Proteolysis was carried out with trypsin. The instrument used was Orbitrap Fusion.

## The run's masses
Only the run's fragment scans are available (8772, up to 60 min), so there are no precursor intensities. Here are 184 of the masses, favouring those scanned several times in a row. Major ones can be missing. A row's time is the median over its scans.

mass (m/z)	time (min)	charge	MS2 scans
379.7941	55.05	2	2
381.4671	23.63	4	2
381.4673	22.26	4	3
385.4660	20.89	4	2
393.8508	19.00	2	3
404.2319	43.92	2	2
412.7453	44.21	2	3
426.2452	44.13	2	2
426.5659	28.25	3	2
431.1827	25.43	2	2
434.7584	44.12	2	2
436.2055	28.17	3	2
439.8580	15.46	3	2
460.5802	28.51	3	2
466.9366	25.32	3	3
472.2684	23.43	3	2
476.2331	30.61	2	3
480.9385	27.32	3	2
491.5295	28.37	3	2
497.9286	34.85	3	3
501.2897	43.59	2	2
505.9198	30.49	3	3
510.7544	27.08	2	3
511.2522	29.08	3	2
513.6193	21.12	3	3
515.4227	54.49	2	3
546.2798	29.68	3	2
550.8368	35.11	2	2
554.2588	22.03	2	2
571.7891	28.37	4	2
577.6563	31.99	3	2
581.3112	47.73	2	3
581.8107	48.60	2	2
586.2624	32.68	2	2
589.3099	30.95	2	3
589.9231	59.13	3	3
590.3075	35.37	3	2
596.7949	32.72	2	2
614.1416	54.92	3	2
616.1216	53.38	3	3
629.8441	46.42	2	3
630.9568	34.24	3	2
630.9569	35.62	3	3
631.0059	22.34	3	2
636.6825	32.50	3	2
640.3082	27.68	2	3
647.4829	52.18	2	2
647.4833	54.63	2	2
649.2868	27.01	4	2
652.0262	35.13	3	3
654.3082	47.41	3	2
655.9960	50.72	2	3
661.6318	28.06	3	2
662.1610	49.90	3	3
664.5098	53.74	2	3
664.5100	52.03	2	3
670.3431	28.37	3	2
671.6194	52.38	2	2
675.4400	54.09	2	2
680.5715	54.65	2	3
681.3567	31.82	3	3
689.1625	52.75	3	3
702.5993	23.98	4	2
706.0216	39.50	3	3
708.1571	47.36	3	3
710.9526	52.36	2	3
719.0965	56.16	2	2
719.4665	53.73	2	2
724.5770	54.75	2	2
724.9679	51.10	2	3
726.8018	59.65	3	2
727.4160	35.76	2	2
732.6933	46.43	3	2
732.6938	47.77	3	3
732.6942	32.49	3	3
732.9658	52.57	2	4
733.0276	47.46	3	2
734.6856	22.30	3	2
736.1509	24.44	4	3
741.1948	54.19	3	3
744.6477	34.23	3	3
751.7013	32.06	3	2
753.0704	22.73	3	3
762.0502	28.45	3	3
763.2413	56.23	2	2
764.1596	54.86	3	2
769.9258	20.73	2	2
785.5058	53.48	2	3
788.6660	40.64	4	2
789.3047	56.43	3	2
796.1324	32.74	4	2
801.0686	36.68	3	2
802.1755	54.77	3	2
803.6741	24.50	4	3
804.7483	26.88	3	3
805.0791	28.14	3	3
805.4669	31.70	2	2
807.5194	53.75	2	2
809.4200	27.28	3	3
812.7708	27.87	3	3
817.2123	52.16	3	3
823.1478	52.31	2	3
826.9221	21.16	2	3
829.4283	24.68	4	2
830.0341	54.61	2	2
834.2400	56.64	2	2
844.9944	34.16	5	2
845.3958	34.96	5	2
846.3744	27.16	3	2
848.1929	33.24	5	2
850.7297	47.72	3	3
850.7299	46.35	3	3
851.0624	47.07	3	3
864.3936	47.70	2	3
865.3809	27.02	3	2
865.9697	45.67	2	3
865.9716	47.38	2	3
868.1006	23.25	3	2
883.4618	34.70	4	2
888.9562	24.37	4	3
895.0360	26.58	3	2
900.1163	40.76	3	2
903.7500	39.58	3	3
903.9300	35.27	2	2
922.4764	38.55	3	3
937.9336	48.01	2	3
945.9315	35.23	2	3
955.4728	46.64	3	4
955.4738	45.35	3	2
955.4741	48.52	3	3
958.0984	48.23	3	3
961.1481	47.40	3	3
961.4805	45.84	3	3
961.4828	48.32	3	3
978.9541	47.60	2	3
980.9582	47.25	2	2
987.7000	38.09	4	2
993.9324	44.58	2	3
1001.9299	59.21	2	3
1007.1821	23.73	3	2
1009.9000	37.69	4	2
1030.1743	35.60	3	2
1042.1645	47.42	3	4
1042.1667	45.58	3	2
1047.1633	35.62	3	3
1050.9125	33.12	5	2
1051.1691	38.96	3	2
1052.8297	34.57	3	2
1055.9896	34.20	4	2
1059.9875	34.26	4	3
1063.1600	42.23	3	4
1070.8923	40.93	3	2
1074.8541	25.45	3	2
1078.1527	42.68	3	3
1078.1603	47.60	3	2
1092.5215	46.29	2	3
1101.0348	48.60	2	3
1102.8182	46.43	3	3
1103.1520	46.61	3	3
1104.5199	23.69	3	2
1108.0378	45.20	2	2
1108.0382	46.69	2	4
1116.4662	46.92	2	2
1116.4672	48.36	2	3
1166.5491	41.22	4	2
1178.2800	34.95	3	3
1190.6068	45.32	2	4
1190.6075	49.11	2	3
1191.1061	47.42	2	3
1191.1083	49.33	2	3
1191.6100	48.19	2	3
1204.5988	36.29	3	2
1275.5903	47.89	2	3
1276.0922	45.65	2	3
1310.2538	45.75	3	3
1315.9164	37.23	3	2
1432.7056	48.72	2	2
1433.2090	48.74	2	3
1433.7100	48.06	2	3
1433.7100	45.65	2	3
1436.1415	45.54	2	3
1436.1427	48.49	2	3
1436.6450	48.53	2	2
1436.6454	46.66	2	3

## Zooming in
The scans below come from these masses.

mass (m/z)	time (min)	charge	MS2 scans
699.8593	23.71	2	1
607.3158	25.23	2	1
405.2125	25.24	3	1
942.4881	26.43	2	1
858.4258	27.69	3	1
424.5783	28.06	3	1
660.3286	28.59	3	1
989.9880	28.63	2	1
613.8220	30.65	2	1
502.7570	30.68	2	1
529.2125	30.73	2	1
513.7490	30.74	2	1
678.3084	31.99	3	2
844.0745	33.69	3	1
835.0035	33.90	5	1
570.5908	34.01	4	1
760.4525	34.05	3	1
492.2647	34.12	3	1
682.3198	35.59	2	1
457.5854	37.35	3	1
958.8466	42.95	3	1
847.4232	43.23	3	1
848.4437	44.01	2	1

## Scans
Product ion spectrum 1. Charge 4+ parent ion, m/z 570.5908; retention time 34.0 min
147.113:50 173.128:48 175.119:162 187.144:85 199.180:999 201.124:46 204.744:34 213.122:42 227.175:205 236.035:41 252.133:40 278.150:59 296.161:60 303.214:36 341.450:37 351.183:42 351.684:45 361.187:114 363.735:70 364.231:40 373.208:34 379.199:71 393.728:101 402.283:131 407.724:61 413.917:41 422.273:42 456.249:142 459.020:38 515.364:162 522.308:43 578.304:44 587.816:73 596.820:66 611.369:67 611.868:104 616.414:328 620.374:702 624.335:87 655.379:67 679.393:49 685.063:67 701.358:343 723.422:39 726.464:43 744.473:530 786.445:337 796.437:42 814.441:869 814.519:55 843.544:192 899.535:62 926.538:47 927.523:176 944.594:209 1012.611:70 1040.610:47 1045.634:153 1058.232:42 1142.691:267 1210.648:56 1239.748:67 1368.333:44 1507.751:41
Labelled peaks: {"175.119": "y(1) +R", "303.214": "y(2) +K", "402.283": "y(3) +V", "515.364": "y(4) +I", "616.414": "y(5) +T", "744.473": "y(6) +Q", "843.544": "y(7) +V", "422.273": "y(7)²⁺", "944.594": "y(8) +T", "1045.634": "y(9) +T", "1142.691": "y(10) +P", "1239.748": "y(11) +P", "620.374": "y(11)²⁺", "413.917": "y(11)³⁺", "685.063": "y(18)³⁺", "227.175": "b(2) +LI", "927.523": "b(8)", "1040.610": "b(9) +L", "726.464": "y(6)-H2O", "363.735": "y(6)-H2O²⁺", "364.231": "y(6)-NH3²⁺", "611.369": "y(11)-H2O²⁺", "611.868": "y(11)-NH3²⁺", "199.180": "a(2)", "899.535": "a(8)", "1012.611": "a(9)", "173.128": "internal IS-CO", "201.124": "internal IS", "278.150": "internal PPT-H2O", "296.161": "internal PPT", "624.335": "internal PPTTVQ"}
ID: LISSLREQLPPTTVQTIVKR
Confidence: firm

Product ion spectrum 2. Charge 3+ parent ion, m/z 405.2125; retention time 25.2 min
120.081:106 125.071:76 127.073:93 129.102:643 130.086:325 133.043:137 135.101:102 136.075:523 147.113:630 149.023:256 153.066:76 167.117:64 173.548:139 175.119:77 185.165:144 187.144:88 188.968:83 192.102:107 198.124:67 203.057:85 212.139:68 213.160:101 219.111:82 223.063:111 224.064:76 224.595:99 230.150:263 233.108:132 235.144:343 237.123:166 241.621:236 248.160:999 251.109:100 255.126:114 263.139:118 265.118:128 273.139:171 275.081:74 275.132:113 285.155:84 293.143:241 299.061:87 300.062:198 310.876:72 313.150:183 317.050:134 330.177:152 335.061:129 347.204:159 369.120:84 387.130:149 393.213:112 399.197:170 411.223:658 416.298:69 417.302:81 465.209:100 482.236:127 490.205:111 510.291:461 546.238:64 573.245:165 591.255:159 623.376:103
Labelled peaks: {"147.113": "y(1) +K", "248.160": "y(2) +T", "411.223": "y(3) +Y", "510.291": "y(4) +V", "623.376": "y(5) +L", "330.177": "b(3) +KSN", "490.205": "b(4) +C[+57.0215]", "591.255": "b(5) +T", "129.102": "y(1)-H2O", "130.086": "y(1)-NH3", "230.150": "y(2)-H2O", "393.213": "y(3)-H2O", "198.124": "b(2)-H2O", "313.150": "b(3)-NH3", "573.245": "b(5)-H2O", "185.165": "internal LV-CO", "213.160": "internal LV", "235.144": "internal VY-CO", "237.123": "internal YT-CO", "263.139": "internal VY", "265.118": "internal YT", "275.081": "internal NC[+57.0215]", "133.043": "imm. C(cam)", "136.075": "imm. Y"}
ID: KSNC[+57.0215]TLVYTK
Confidence: firm

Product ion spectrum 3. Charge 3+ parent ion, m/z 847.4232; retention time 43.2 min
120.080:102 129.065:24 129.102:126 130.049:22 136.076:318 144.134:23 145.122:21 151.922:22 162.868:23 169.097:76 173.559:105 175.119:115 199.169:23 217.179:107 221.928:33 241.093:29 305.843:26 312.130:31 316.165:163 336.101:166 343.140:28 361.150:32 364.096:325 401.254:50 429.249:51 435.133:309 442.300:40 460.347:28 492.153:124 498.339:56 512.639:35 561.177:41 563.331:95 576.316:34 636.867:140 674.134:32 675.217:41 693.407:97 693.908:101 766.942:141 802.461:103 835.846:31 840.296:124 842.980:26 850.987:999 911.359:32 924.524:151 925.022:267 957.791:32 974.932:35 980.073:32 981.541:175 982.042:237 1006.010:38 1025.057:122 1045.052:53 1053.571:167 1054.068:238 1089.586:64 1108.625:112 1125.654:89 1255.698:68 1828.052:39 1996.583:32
Labelled peaks: {"175.119": "y(1) +R", "498.339": "y(4) +PII", "1125.654": "y(10)", "563.331": "y(10)²⁺", "636.867": "y(11)²⁺ +F", "693.407": "y(12)²⁺ +I", "766.942": "y(13)²⁺ +F", "802.461": "y(14)²⁺ +A", "850.987": "y(15)²⁺ +P", "924.524": "y(16)²⁺ +F", "981.541": "y(17)²⁺ +N", "1025.057": "y(18)²⁺ +S", "1053.571": "y(19)²⁺ +G", "364.096": "b(3) +C[+39.9949]GY", "435.133": "b(4) +A", "492.153": "b(5) +G", "840.296": "b(8) +SNF", "1108.625": "y(10)-NH3", "1255.698": "y(11)-NH3", "1045.052": "y(19)-NH3²⁺", "561.177": "b(6)-H2O", "675.217": "b(7)-H2O", "336.101": "a(3)", "129.065": "internal AG", "169.097": "internal PA", "316.165": "internal FPA", "429.249": "internal PAFI", "576.316": "internal PAFIF", "120.080": "imm. F", "136.076": "imm. Y", "693.908": "y(12)²⁺ iso1", "925.022": "y(16)²⁺ iso1", "982.042": "y(17)²⁺ iso1", "1054.068": "y(19)²⁺ iso1"}
ID: C[+39.9949]GYAGSNFPAFIFPSMVGRPIIR
Confidence: fair

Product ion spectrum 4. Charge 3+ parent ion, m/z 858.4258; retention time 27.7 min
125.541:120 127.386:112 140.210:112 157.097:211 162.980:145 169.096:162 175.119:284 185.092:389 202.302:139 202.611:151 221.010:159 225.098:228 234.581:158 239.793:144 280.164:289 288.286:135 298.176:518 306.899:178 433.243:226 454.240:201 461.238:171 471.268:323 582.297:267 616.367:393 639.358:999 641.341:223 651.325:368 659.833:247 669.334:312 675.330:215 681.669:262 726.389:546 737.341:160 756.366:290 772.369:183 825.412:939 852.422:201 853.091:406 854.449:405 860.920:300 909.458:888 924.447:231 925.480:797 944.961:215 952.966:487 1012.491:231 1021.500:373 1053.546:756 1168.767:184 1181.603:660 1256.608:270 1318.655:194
Labelled peaks: {"175.119": "y(1) +R", "471.268": "y(4) +PQA", "639.358": "y(6) +PA", "726.389": "y(7) +S", "854.449": "y(8) +Q", "925.480": "y(9) +A", "1053.546": "y(10) +Q", "1181.603": "y(11) +Q", "1318.655": "y(12) +H", "659.833": "y(12)²⁺", "825.412": "y(15)²⁺ +PYA", "860.920": "y(16)²⁺ +A", "909.458": "y(17)²⁺ +P", "952.966": "y(18)²⁺ +S", "185.092": "b(2) +SP", "298.176": "b(3) +L", "461.238": "b(4) +Y", "669.334": "b(6) +AH", "756.366": "b(7) +S", "924.447": "b(9) +PA", "1021.500": "b(10) +P", "454.240": "y(4)-NH3", "582.297": "y(11)-H2O²⁺", "1012.491": "y(19)-H2O²⁺", "280.164": "b(3)-H2O", "651.325": "b(6)-H2O", "157.097": "a(2)", "433.243": "a(4)", "641.341": "a(6)", "852.422": "precursor-H2O³⁺", "169.096": "internal PA", "225.098": "internal HS"}
ID: SPLYAHSPAPYAHQQAQSPAPQAR
Confidence: firm

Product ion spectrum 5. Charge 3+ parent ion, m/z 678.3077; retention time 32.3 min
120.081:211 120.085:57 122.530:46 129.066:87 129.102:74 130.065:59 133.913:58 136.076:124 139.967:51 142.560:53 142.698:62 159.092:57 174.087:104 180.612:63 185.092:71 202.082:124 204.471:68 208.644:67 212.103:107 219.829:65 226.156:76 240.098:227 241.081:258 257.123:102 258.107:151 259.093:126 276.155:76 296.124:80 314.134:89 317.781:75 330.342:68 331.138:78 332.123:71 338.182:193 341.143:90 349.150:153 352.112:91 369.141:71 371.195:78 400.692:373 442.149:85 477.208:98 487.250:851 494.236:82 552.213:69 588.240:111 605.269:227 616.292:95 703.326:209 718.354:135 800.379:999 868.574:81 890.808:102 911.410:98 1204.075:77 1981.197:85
Labelled peaks: {"276.155": "y(2) +EK", "487.250": "y(4) +PN", "616.292": "y(5) +E", "703.326": "y(6) +S", "800.379": "y(7) +P", "400.692": "y(7)²⁺", "202.082": "b(2) +NS", "349.150": "b(3) +F", "477.208": "b(4) +Q", "605.269": "b(5) +Q", "718.354": "b(6) +L", "129.102": "y(1)-H2O", "911.410": "y(8)-H2O", "331.138": "b(3)-H2O", "332.123": "b(3)-NH3", "588.240": "b(5)-NH3", "174.087": "a(2)", "185.092": "internal PS", "212.103": "internal PN", "240.098": "internal EQ-H2O", "241.081": "internal EE-H2O", "257.123": "internal QQ", "258.107": "internal EQ", "259.093": "internal EE", "296.124": "internal EPS-H2O", "314.134": "internal EPS", "341.143": "internal EPN", "371.195": "internal QLE", "120.081": "imm. F"}
ID: NSFQQLEQEEPSEPNEK
Confidence: firm

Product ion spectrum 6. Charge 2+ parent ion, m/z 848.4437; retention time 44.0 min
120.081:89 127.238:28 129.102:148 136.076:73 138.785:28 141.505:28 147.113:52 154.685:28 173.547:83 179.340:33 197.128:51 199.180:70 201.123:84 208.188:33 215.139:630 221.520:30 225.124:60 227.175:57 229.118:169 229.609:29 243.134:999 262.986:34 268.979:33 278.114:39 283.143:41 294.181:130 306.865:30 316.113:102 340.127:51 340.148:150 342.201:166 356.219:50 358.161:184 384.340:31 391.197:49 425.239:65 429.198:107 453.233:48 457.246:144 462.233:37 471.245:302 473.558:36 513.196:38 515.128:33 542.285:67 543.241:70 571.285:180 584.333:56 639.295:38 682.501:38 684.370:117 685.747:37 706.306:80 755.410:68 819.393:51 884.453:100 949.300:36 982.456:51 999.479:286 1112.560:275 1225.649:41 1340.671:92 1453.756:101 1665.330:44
Labelled peaks: {"147.113": "y(1) +K", "294.181": "y(2) +F", "457.246": "y(3) +Y", "571.285": "y(4) +N", "684.370": "y(5) +L", "755.410": "y(6) +A", "884.453": "y(7) +E", "999.479": "y(8) +D", "1112.560": "y(9) +I", "1225.649": "y(10) +I", "1340.671": "y(11) +D", "1453.756": "y(12) +L", "243.134": "b(2) +IE", "356.219": "b(3) +L", "471.245": "b(4) +D", "584.333": "b(5) +I", "129.102": "y(1)-H2O", "982.456": "y(8)-NH3", "225.124": "b(2)-H2O", "453.233": "b(4)-H2O", "215.139": "a(2)", "199.180": "internal II-CO", "201.123": "internal LD-CO", "227.175": "internal II", "229.118": "internal LD", "278.114": "internal NY", "316.113": "internal DEA", "340.148": "internal ELD-H2O", "342.201": "internal LDI", "358.161": "internal ELD", "391.197": "internal LNY", "429.198": "internal IDEA", "462.233": "internal ALNY", "120.081": "imm. F", "136.076": "imm. Y"}
ID: IELDIIDEALNYFK
Confidence: firm

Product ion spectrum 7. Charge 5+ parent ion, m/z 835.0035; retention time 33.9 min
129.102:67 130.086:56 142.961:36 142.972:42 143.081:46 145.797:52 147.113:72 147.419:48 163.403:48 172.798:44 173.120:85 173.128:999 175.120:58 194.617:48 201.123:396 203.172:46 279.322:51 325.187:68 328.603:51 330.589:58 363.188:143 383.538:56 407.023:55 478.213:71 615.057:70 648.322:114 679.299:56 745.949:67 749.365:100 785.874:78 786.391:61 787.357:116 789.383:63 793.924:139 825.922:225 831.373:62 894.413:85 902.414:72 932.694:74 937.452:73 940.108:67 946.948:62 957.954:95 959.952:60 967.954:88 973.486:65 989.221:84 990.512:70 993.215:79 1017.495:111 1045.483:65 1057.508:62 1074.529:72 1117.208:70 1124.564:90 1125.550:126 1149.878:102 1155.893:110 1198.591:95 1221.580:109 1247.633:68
Labelled peaks: {"147.113": "y(1) +K", "363.188": "y(3) +SE", "478.213": "y(4) +D", "648.322": "y(6) +GL", "749.365": "y(7) +T", "990.512": "y(9) +QL", "894.413": "y(15)²⁺", "967.954": "y(16)²⁺ +F", "1017.495": "y(17)²⁺ +V", "1124.564": "y(19)²⁺ +TI", "1247.633": "y(21)²⁺ +VF", "1117.208": "y(29)³⁺", "201.123": "b(2) +TV", "129.102": "y(1)-H2O", "130.086": "y(1)-NH3", "973.486": "y(9)-NH3", "325.187": "b(4)-H2O", "173.128": "a(2)", "143.081": "internal AA"}
ID: TVAATNM[+15.9949]NETSSRSHAVFTIVFTQRC[+57.0215]HDQLTGLDSEK with an M+3 precursor
Confidence: good

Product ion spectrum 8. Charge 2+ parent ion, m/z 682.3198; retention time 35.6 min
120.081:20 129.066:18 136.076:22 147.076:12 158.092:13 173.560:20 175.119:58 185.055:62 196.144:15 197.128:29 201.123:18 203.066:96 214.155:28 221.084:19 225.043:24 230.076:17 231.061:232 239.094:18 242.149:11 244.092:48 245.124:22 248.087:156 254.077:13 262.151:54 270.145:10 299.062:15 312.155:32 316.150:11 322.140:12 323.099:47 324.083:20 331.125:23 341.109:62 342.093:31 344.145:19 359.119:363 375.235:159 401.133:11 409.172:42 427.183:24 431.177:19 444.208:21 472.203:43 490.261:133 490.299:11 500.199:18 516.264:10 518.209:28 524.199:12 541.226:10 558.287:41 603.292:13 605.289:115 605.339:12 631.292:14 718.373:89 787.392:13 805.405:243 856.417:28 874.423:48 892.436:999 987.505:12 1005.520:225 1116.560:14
Labelled peaks: {"175.119": "y(1) +R", "262.151": "y(2) +S", "375.235": "y(3) +I", "490.261": "y(4) +D", "605.289": "y(5) +D", "718.373": "y(6) +L", "805.405": "y(7) +S", "892.436": "y(8) +S", "1005.520": "y(9) +I", "231.061": "b(2) +DD", "359.119": "b(3) +Q", "472.203": "b(4) +I", "158.092": "y(1)-NH3", "245.124": "y(2)-NH3", "787.392": "y(7)-H2O", "874.423": "y(8)-H2O", "987.505": "y(9)-H2O", "1116.560": "y(10)-NH3", "558.287": "y(10)-H2O²⁺", "341.109": "b(3)-H2O", "342.093": "b(3)-NH3", "541.226": "b(5)-H2O", "203.066": "a(2)", "331.125": "a(3)", "444.208": "a(4)", "201.123": "internal IS", "214.155": "internal QI-CO", "242.149": "internal QI", "244.092": "internal DQ", "316.150": "internal SLD", "344.145": "internal LDD", "431.177": "internal SLDD"}
ID: DDQISSLDDISR
Confidence: firm

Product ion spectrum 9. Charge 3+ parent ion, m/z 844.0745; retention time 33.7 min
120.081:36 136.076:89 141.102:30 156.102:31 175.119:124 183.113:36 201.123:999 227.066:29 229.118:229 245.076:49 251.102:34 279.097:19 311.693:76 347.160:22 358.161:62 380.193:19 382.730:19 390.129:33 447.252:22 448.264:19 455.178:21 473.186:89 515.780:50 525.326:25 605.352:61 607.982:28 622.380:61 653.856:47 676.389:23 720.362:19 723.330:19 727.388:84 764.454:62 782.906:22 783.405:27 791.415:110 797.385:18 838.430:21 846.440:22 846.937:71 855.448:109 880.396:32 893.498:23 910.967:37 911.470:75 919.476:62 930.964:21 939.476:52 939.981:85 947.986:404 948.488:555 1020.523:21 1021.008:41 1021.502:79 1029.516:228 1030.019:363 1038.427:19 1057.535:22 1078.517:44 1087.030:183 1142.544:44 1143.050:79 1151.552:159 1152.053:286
Labelled peaks: {"175.119": "y(1) +R", "525.326": "y(4) +PPR", "622.380": "y(5) +P", "311.693": "y(5)²⁺", "764.454": "y(7) +AA", "382.730": "y(7)²⁺", "893.498": "y(8) +E", "447.252": "y(8)²⁺", "515.780": "y(9)²⁺ +H", "653.856": "y(11)²⁺ +YL", "727.388": "y(12)²⁺ +F", "791.415": "y(13)²⁺ +Q", "855.448": "y(14)²⁺ +Q", "919.476": "y(15)²⁺ +Q", "947.986": "y(16)²⁺ +G", "1029.516": "y(17)²⁺ +Y", "1087.030": "y(18)²⁺ +D", "1151.552": "y(19)²⁺ +E", "229.118": "b(2) +DI", "358.161": "b(3) +E", "473.186": "b(4) +D", "605.352": "y(5)-NH3", "676.389": "y(6)-NH3", "782.906": "y(13)-NH3²⁺", "846.440": "y(14)-H2O²⁺", "846.937": "y(14)-NH3²⁺", "910.967": "y(15)-NH3²⁺", "939.476": "y(16)-NH3²⁺", "1020.523": "y(17)-H2O²⁺", "1021.008": "y(17)-NH3²⁺", "1078.517": "y(18)-NH3²⁺", "1142.544": "y(19)-H2O²⁺", "1143.050": "y(19)-NH3²⁺", "455.178": "b(4)-H2O", "201.123": "a(2)", "227.066": "internal ED-H2O", "245.076": "internal ED", "251.102": "internal DY-CO", "279.097": "internal DY", "380.193": "internal LHE", "448.264": "internal PPPR", "120.081": "imm. F", "136.076": "imm. Y", "783.405": "y(13)-NH3²⁺ iso1", "911.470": "y(15)-NH3²⁺ iso1", "939.981": "y(16)-NH3²⁺ iso1", "948.488": "y(16)²⁺ iso1", "1021.502": "y(17)-NH3²⁺ iso1", "1030.019": "y(17)²⁺ iso1", "1152.053": "y(19)²⁺ iso1"}
ID: DIEDYGQQQFYLHEAAPPPRR
Confidence: firm

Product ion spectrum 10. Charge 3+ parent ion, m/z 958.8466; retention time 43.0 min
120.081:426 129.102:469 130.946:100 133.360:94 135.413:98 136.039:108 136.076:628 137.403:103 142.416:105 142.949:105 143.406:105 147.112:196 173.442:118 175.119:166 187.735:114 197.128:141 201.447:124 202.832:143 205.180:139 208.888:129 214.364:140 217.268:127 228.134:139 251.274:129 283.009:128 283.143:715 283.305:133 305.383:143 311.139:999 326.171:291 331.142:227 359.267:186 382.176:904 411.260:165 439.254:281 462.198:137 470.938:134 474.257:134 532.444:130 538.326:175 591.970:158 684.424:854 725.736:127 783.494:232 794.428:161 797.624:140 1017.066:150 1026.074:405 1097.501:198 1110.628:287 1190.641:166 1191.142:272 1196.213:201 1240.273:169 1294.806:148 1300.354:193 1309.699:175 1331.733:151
Labelled peaks: {"147.112": "y(1) +K", "359.267": "y(3) +LV", "684.424": "y(6) +PLD", "783.494": "y(7) +V", "1110.628": "y(22)²⁺", "1190.641": "y(23)²⁺ +C[+57.0215]", "311.139": "b(2) +YF", "382.176": "b(3) +A", "129.102": "y(1)-H2O", "1017.066": "y(20)-NH3²⁺", "283.143": "a(2)", "197.128": "internal VP", "228.134": "internal GLG", "326.171": "internal PLD", "331.142": "internal LC[+57.0215]G", "439.254": "internal PLDL", "538.326": "internal PLDLV", "120.081": "imm. F", "136.076": "imm. Y", "1191.142": "y(23)²⁺ iso1"}
ID: YFALC[+57.0215]GLGGILSC[+57.0215]GITHTAVVPLDLVK
Confidence: good

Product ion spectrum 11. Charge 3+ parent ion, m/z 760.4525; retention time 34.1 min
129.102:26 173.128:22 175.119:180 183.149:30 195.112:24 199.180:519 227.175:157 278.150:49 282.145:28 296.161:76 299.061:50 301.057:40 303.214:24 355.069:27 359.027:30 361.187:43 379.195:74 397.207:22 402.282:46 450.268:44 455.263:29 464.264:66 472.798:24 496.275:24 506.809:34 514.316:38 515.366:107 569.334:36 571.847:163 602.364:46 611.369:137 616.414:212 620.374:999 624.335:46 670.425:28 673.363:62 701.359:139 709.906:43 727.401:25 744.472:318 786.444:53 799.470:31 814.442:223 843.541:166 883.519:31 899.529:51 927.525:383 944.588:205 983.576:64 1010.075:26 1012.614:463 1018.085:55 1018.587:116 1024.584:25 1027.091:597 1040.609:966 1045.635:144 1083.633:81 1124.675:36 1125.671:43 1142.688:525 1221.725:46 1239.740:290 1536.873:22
The same neutral mass as scan 1, in a different charge state and at about the same time. Shared peaks include scan 1's y(5), y(6), y(7), y(8), y(9), y(10), y(11) and y(11)²⁺.
Labelled peaks: {"175.119": "y(1) +R", "303.214": "y(2) +K", "402.282": "y(3) +V", "515.366": "y(4) +I", "616.414": "y(5) +T", "744.472": "y(6) +Q", "843.541": "y(7) +V", "944.588": "y(8) +T", "472.798": "y(8)²⁺", "1045.635": "y(9) +T", "1142.688": "y(10) +P", "571.847": "y(10)²⁺", "1239.740": "y(11) +P", "620.374": "y(11)²⁺", "883.519": "y(15)²⁺", "983.576": "y(17)²⁺ +SL", "1027.091": "y(18)²⁺ +S", "1083.633": "y(19)²⁺ +I", "227.175": "b(2) +LI", "670.425": "b(6)", "799.470": "b(7) +E", "927.525": "b(8) +Q", "464.264": "b(8)²⁺", "1040.609": "b(9) +L", "569.334": "b(10)²⁺ +P", "1124.675": "y(10)-H2O", "1125.671": "y(10)-NH3", "1221.725": "y(11)-H2O", "611.369": "y(11)-H2O²⁺", "1018.085": "y(18)-H2O²⁺", "1018.587": "y(18)-NH3²⁺", "455.263": "b(8)-H2O²⁺", "709.906": "b(13)-H2O²⁺", "199.180": "a(2)", "899.529": "a(8)", "1012.614": "a(9)", "195.112": "internal PP", "278.150": "internal PPT-H2O", "296.161": "internal PPT", "397.207": "internal PPTT", "496.275": "internal PPTTV", "624.335": "internal PPTTVQ"}
ID: LISSLREQLPPTTVQTIVKR
Confidence: firm

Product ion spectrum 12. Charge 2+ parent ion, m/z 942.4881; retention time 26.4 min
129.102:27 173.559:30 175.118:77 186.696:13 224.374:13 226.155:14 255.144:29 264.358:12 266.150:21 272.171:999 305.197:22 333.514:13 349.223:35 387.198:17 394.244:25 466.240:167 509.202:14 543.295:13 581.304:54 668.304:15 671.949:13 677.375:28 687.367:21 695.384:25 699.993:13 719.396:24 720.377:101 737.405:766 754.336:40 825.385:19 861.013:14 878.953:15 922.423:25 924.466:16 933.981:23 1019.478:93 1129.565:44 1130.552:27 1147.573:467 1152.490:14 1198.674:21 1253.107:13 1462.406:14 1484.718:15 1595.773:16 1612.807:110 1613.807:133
Labelled peaks: {"175.118": "y(1) +R", "272.171": "y(2) +P", "387.198": "y(3) +D", "543.295": "y(4) +R", "737.405": "y(6) +PP", "226.155": "b(2) +KP", "394.244": "b(4) +PA", "1147.573": "b(12)", "1612.807": "b(16)", "255.144": "y(2)-NH3", "719.396": "y(6)-H2O", "720.377": "y(6)-NH3", "305.197": "b(3)-H2O", "1129.565": "b(12)-H2O", "1130.552": "b(12)-NH3", "1595.773": "b(16)-NH3", "933.981": "precursor-NH3²⁺", "266.150": "internal PPA", "466.240": "internal DPPR", "1613.807": "b(16) iso1"}
ID: KPPAPAGNGELDPPRDPR
Confidence: good

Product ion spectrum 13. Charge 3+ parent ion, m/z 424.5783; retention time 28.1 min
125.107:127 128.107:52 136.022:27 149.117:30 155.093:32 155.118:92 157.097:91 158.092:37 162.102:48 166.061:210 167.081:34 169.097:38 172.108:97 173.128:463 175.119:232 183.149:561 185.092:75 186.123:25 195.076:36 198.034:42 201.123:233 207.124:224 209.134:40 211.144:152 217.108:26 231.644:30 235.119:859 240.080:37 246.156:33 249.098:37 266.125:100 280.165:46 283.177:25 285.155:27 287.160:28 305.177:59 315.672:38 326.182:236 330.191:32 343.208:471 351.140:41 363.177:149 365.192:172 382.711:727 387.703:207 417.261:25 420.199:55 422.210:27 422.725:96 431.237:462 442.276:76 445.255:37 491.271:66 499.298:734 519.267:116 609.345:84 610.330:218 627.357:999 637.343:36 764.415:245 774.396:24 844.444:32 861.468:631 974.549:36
Labelled peaks: {"175.119": "y(1) +R", "246.156": "y(2) +A", "343.208": "y(3) +P", "172.108": "y(3)²⁺", "442.276": "y(4) +V", "499.298": "y(5) +G", "627.357": "y(6) +Q", "764.415": "y(7) +H", "382.711": "y(7)²⁺", "861.468": "y(8) +P", "431.237": "y(8)²⁺", "974.549": "y(9) +L", "201.123": "b(2) +LS", "158.092": "y(1)-NH3", "326.182": "y(3)-NH3", "610.330": "y(6)-NH3", "844.444": "y(8)-NH3", "422.725": "y(8)-NH3²⁺", "280.165": "b(3)-H2O", "173.128": "a(2)", "157.097": "internal GV", "167.081": "internal SP-H2O", "169.097": "internal PA", "183.149": "internal PL-CO", "185.092": "internal SP", "207.124": "internal PH-CO", "211.144": "internal PL", "235.119": "internal PH", "266.125": "internal HQ", "285.155": "internal QGV", "363.177": "internal PHQ", "420.199": "internal PHQG", "445.255": "internal PLPH", "519.267": "internal PHQGV"}
ID: LSPLPHQGVPAR
Confidence: firm

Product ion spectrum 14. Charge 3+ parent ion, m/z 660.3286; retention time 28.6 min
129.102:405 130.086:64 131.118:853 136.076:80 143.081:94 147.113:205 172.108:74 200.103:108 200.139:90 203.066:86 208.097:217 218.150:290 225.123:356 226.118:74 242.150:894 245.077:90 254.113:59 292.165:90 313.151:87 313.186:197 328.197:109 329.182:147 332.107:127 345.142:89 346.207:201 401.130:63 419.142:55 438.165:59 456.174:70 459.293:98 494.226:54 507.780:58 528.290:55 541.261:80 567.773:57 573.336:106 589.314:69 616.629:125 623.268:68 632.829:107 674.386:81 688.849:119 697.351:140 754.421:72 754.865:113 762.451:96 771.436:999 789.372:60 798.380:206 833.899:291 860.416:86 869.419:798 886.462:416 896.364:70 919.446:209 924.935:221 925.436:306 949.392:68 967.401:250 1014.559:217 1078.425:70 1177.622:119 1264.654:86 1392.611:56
Labelled peaks: {"147.113": "y(1) +K", "218.150": "y(2) +A", "346.207": "y(3) +Q", "459.293": "y(4) +L", "573.336": "y(5) +N", "674.386": "y(6) +T", "771.436": "y(7) +P", "886.462": "y(8) +D", "1014.559": "y(9) +K", "507.780": "y(9)²⁺", "1177.622": "y(10) +Y", "589.314": "y(10)²⁺", "1264.654": "y(11) +S", "632.829": "y(11)²⁺", "697.351": "y(12)²⁺ +E", "754.865": "y(13)²⁺ +D", "798.380": "y(14)²⁺ +S", "833.899": "y(15)²⁺ +A", "869.419": "y(16)²⁺ +A", "242.150": "b(2) +LQ", "313.186": "b(3) +A", "129.102": "y(1)-H2O", "130.086": "y(1)-NH3", "200.139": "y(2)-H2O", "328.197": "y(3)-H2O", "329.182": "y(3)-NH3", "789.372": "y(14)-H2O²⁺", "860.416": "y(16)-H2O²⁺", "924.935": "y(17)-NH3²⁺", "225.123": "b(2)-NH3", "143.081": "internal AA", "172.108": "internal QA-CO", "200.103": "internal QA", "203.066": "internal SD", "245.077": "internal DE", "292.165": "internal YK", "313.151": "internal PTN", "332.107": "internal SDE", "345.142": "internal AASD", "419.142": "internal SDES", "494.226": "internal SYKD", "136.076": "imm. Y", "925.436": "y(17)-NH3²⁺ iso1"}
ID: LQAASDESYKDPTNLQAK
Confidence: firm

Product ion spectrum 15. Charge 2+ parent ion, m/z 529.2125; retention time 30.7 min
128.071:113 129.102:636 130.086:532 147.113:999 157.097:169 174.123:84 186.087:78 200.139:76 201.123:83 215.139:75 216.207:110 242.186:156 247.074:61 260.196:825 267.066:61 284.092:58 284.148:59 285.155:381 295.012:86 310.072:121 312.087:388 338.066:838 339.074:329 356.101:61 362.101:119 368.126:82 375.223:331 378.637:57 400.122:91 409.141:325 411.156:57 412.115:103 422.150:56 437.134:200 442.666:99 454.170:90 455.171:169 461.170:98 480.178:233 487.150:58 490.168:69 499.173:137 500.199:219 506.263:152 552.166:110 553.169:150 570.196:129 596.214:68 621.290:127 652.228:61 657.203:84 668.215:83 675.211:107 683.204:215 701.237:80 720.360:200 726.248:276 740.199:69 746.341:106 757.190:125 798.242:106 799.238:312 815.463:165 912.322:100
Labelled peaks: none
ID: no reliable match

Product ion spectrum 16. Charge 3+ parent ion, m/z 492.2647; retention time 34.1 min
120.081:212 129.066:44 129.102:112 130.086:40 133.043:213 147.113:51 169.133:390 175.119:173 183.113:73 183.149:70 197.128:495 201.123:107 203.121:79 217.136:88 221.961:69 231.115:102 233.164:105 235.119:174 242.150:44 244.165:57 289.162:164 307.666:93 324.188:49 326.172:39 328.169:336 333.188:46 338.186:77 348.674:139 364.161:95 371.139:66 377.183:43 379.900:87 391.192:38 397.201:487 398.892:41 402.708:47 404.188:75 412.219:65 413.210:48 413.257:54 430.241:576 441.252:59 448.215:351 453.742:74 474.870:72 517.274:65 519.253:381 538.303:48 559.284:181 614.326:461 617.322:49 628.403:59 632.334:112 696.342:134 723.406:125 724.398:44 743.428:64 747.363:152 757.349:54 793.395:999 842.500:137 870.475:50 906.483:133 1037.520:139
Labelled peaks: {"175.119": "y(1) +R", "333.188": "y(3) +SA", "430.241": "y(4) +P", "559.284": "y(5) +E", "696.342": "y(6) +H", "348.674": "y(6)²⁺", "793.395": "y(7) +P", "397.201": "y(7)²⁺", "906.483": "y(8) +L", "453.742": "y(8)²⁺", "1037.520": "y(9) +M", "617.322": "y(11)²⁺ +PV", "129.066": "b(2) +AG", "242.150": "b(3) +L", "413.210": "y(4)-NH3", "328.169": "internal PVM", "364.161": "internal PHE", "441.252": "internal LPVM", "538.303": "internal PVMLP"}
ID: AGLPVMLPHEPSAR
Confidence: firm

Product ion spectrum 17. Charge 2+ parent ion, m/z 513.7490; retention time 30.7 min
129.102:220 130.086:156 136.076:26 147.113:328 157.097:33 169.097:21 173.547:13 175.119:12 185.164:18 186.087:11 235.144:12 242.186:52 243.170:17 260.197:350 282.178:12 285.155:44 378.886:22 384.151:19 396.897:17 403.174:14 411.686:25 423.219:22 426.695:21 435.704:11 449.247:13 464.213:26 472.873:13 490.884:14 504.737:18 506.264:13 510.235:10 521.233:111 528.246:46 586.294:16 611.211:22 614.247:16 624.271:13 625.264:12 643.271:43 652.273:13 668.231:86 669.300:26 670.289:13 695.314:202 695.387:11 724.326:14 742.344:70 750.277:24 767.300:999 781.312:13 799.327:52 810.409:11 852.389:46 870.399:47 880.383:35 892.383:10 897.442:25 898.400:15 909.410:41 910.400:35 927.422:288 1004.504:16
Labelled peaks: {"147.113": "y(1) +K", "260.197": "y(2) +I", "506.264": "y(4) +MD", "643.271": "y(5) +D[+21.9819]", "742.344": "y(6) +V", "870.399": "y(7) +Q", "435.704": "y(7)²⁺", "927.422": "y(8) +G", "464.213": "y(8)²⁺", "157.097": "b(2) +VG", "285.155": "b(3) +Q", "521.233": "b(5) +VD[+21.9819]", "652.273": "b(6) +M", "767.300": "b(7) +D", "880.383": "b(8) +I", "130.086": "y(1)-NH3", "242.186": "y(2)-H2O", "243.170": "y(2)-NH3", "625.264": "y(5)-H2O", "724.326": "y(6)-H2O", "852.389": "y(7)-H2O", "426.695": "y(7)-H2O²⁺", "909.410": "y(8)-H2O", "910.400": "y(8)-NH3", "750.277": "b(7)-NH3", "129.102": "a(2)", "504.737": "precursor-H2O²⁺", "186.087": "internal GQ"}
ID: VGQVDMDIK plus a sodium ion in place of a proton (+21.982 Da), site not determined
Confidence: good

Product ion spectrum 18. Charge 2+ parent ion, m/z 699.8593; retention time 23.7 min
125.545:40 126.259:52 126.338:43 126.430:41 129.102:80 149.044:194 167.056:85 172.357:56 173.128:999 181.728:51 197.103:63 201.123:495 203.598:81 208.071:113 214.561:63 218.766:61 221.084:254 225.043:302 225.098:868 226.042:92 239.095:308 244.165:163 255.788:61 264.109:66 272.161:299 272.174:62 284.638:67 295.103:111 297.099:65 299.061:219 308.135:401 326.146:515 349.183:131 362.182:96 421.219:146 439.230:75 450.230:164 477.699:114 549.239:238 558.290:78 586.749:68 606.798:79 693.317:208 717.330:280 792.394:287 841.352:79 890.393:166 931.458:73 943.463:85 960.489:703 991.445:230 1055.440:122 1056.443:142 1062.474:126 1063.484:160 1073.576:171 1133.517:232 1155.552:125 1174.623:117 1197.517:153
Labelled peaks: {"244.165": "y(2) +PK", "558.290": "y(5) +NAE", "792.394": "y(7) +PH", "960.489": "y(9) +PA", "1073.576": "y(10) +L", "1174.623": "y(11) +T", "225.098": "b(2) +SH", "326.146": "b(3) +T", "439.230": "b(4) +L", "421.219": "b(8)²⁺", "1155.552": "b(11) +NAE", "129.102": "y(1)-H2O", "943.463": "y(9)-NH3", "308.135": "b(3)-H2O", "197.103": "a(2)", "549.239": "internal PHNAE"}
ID: SHTLPAPHNAEPK
Confidence: firm
Likely interfering peptide: TVAATNM[+15.9949]NETSSR, 2+, precursor 699.32. Ions: b(2) 201.123, b(3) 272.161, y(3) 349.183, y(4) 450.230, y(6) 693.317, y(9) 1055.440, y(11) 1197.517

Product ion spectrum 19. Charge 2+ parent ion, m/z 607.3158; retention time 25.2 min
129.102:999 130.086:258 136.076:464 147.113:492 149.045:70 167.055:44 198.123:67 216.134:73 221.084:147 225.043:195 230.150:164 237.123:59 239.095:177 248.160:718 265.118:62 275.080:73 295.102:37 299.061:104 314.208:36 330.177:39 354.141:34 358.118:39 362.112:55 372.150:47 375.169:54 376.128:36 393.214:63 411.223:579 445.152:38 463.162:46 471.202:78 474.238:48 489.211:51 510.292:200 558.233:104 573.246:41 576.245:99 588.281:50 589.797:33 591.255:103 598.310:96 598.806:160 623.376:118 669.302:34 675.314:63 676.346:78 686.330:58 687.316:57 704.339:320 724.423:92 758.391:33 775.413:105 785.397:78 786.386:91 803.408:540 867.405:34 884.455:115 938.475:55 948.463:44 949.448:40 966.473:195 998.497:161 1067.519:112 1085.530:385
Same neutral mass as scan 2, at another charge and at about the same time. Shared peaks include scan 2's b(3), b(5), y(1), y(2), y(3), y(4) and y(5).
Labelled peaks: {"147.113": "y(1) +K", "248.160": "y(2) +T", "411.223": "y(3) +Y", "510.292": "y(4) +V", "623.376": "y(5) +L", "724.423": "y(6) +T", "884.455": "y(7) +C[+57.0215]", "998.497": "y(8) +N", "1085.530": "y(9) +S", "216.134": "b(2) +KS", "330.177": "b(3) +N", "591.255": "b(5) +C[+57.0215]T", "704.339": "b(6) +L", "803.408": "b(7) +V", "966.473": "b(8) +Y", "1067.519": "b(9) +T", "129.102": "y(1)-H2O", "130.086": "y(1)-NH3", "230.150": "y(2)-H2O", "393.214": "y(3)-H2O", "198.123": "b(2)-H2O", "573.246": "b(5)-H2O", "686.330": "b(6)-H2O", "687.316": "b(6)-NH3", "785.397": "b(7)-H2O", "786.386": "b(7)-NH3", "948.463": "b(8)-H2O", "949.448": "b(8)-NH3", "676.346": "a(6)", "775.413": "a(7)", "938.475": "a(8)", "598.310": "precursor-H2O²⁺", "598.806": "precursor-NH3²⁺", "237.123": "internal YT-CO", "265.118": "internal YT", "275.080": "internal NC[+57.0215]", "314.208": "internal TLV", "358.118": "internal NC[+57.0215]T-H2O", "362.112": "internal SNC[+57.0215]", "375.169": "internal C[+57.0215]TL", "376.128": "internal NC[+57.0215]T", "463.162": "internal SNC[+57.0215]T", "474.238": "internal C[+57.0215]TLV", "489.211": "internal NC[+57.0215]TL", "136.076": "imm. Y"}
ID: KSNC[+57.0215]TLVYTK
Confidence: firm

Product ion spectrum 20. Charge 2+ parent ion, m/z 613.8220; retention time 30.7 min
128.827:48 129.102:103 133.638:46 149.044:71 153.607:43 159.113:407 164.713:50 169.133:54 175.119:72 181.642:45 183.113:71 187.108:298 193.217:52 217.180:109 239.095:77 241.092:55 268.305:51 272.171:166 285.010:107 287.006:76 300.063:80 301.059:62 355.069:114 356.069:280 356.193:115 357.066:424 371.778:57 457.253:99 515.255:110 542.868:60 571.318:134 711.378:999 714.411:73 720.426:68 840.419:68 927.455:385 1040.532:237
Labelled peaks: {"175.119": "y(1) +R", "272.171": "y(2) +P", "515.255": "y(5) +GGE", "711.378": "y(7) +PV", "356.193": "y(7)²⁺", "840.419": "y(8) +E", "927.455": "y(9) +S", "1040.532": "y(10) +L", "187.108": "b(2) +SV", "159.113": "a(2)"}
ID: SVLSEPVGGEPR
Confidence: firm

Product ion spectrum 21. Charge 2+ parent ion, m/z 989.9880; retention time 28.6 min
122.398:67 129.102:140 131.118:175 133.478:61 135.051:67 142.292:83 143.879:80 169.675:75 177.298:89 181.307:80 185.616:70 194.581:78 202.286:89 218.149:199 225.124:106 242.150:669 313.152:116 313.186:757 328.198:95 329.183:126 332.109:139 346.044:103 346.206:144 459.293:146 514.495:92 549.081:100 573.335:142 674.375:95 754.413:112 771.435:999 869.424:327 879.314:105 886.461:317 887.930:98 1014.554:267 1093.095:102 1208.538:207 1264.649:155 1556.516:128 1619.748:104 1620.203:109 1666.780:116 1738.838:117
The same neutral mass as scan 14, in a different charge state and at about the same time. Recurring here: scan 14's y(4), y(5), y(6), y(7), y(8), y(9), y(11) and y(16)²⁺.
Labelled peaks: {"218.149": "y(2) +AK", "346.206": "y(3) +Q", "459.293": "y(4) +L", "573.335": "y(5) +N", "674.375": "y(6) +T", "771.435": "y(7) +P", "886.461": "y(8) +D", "1014.554": "y(9) +K", "1264.649": "y(11) +SY", "1666.780": "y(15)", "869.424": "y(16)²⁺ +A", "242.150": "b(2) +LQ", "313.186": "b(3) +A", "1208.538": "b(11)", "129.102": "y(1)-H2O", "328.198": "y(3)-H2O", "329.183": "y(3)-NH3", "754.413": "y(7)-NH3", "225.124": "b(2)-NH3", "313.152": "internal PTN", "332.109": "internal SDE"}
ID: LQAASDESYKDPTNLQAK
Confidence: firm

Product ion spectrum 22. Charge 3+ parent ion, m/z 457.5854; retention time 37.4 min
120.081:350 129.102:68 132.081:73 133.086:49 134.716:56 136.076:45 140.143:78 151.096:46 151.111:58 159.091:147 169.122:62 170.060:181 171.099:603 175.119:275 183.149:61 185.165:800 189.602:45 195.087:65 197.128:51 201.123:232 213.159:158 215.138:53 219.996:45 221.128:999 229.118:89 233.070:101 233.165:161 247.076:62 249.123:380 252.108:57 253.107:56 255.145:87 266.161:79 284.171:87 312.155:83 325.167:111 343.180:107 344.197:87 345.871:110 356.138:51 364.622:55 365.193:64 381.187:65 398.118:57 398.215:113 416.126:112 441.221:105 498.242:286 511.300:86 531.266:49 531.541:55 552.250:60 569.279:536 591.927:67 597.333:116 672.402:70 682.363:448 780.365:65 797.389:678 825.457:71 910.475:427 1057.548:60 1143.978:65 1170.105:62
Labelled peaks: {"175.119": "y(1) +R", "441.221": "y(3) +HE", "498.242": "y(4) +G", "569.279": "y(5) +A", "682.363": "y(6) +L", "797.389": "y(7) +D", "910.475": "y(8) +I", "1057.548": "y(9) +F", "213.159": "b(2) +VI", "552.250": "y(5)-NH3", "780.365": "y(7)-NH3", "185.165": "a(2)", "195.087": "internal GH", "197.128": "internal IT-H2O", "201.123": "internal ID-CO", "215.138": "internal IT", "221.128": "internal TF-CO", "229.118": "internal ID", "249.123": "internal TF", "120.081": "imm. F"}
ID: VITFIDLAGHER
Confidence: firm

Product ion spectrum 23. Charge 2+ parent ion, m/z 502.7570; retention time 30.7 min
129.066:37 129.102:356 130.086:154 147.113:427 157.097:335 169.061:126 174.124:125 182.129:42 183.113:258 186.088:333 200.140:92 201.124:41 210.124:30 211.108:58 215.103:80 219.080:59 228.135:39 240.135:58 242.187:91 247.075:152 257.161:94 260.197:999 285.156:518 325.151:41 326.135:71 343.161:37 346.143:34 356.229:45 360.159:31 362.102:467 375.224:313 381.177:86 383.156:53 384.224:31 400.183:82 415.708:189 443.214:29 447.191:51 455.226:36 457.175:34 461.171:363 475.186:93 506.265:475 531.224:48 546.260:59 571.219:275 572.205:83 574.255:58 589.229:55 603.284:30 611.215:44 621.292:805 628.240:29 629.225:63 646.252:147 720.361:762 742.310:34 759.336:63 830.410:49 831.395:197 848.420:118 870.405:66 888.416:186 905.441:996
Relative to scan 17, this peptide measures about 21.98 Da lighter. The peaks in common include scan 17's b(2), b(3), y(1), y(2) and y(4). Moved by the same mass: scan 17's y(5) to 621.292, y(6) to 720.361, y(7) to 848.420, y(8) to 905.441.
Labelled peaks: {"147.113": "y(1) +K", "260.197": "y(2) +I", "375.224": "y(3) +D", "506.265": "y(4) +M", "621.292": "y(5) +D", "720.361": "y(6) +V", "848.420": "y(7) +Q", "905.441": "y(8) +G", "157.097": "b(2) +VG", "285.156": "b(3) +Q", "384.224": "b(4) +V", "130.086": "y(1)-NH3", "242.187": "y(2)-H2O", "603.284": "y(5)-H2O", "830.410": "y(7)-H2O", "831.395": "y(7)-NH3", "415.708": "y(7)-H2O²⁺", "888.416": "y(8)-NH3", "129.102": "a(2)", "257.161": "a(3)", "356.229": "a(4)", "186.088": "internal GQ", "200.140": "internal QV-CO", "215.103": "internal VD", "219.080": "internal DM-CO", "228.135": "internal QV", "247.075": "internal DM", "343.161": "internal QVD", "346.143": "internal VDM", "360.159": "internal MDI", "362.102": "internal DMD", "400.183": "internal GQVD", "461.171": "internal VDMD", "475.186": "internal DMDI"}
ID: VGQVDMDIK
Confidence: firm

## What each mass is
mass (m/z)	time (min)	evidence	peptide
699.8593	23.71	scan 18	SHTLPAPHNAEPK
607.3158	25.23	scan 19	KSNC[+57.0215]TLVYTK
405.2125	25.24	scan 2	KSNC[+57.0215]TLVYTK
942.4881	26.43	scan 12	KPPAPAGNGELDPPRDPR
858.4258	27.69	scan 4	SPLYAHSPAPYAHQQAQSPAPQAR
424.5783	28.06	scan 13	LSPLPHQGVPAR
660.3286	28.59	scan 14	LQAASDESYKDPTNLQAK
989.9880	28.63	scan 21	LQAASDESYKDPTNLQAK
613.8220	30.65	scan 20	SVLSEPVGGEPR
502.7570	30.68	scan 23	VGQVDMDIK
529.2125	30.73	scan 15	unknown
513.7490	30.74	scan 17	VGQVDMDIK plus a sodium ion in place of a proton (+21.982 Da), site not determined
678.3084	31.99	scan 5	NSFQQLEQEEPSEPNEK
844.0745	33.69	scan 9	DIEDYGQQQFYLHEAAPPPRR
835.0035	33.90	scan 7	TVAATNM[+15.9949]NETSSRSHAVFTIVFTQRC[+57.0215]HDQLTGLDSEK with an M+3 precursor
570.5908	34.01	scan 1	LISSLREQLPPTTVQTIVKR
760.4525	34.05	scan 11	LISSLREQLPPTTVQTIVKR
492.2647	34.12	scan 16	AGLPVMLPHEPSAR
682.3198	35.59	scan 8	DDQISSLDDISR
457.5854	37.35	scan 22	VITFIDLAGHER
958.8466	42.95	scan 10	YFALC[+57.0215]GLGGILSC[+57.0215]GITHTAVVPLDLVK
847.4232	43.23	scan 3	C[+39.9949]GYAGSNFPAFIFPSMVGRPIIR (uncertain)
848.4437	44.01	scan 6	IELDIIDEALNYFK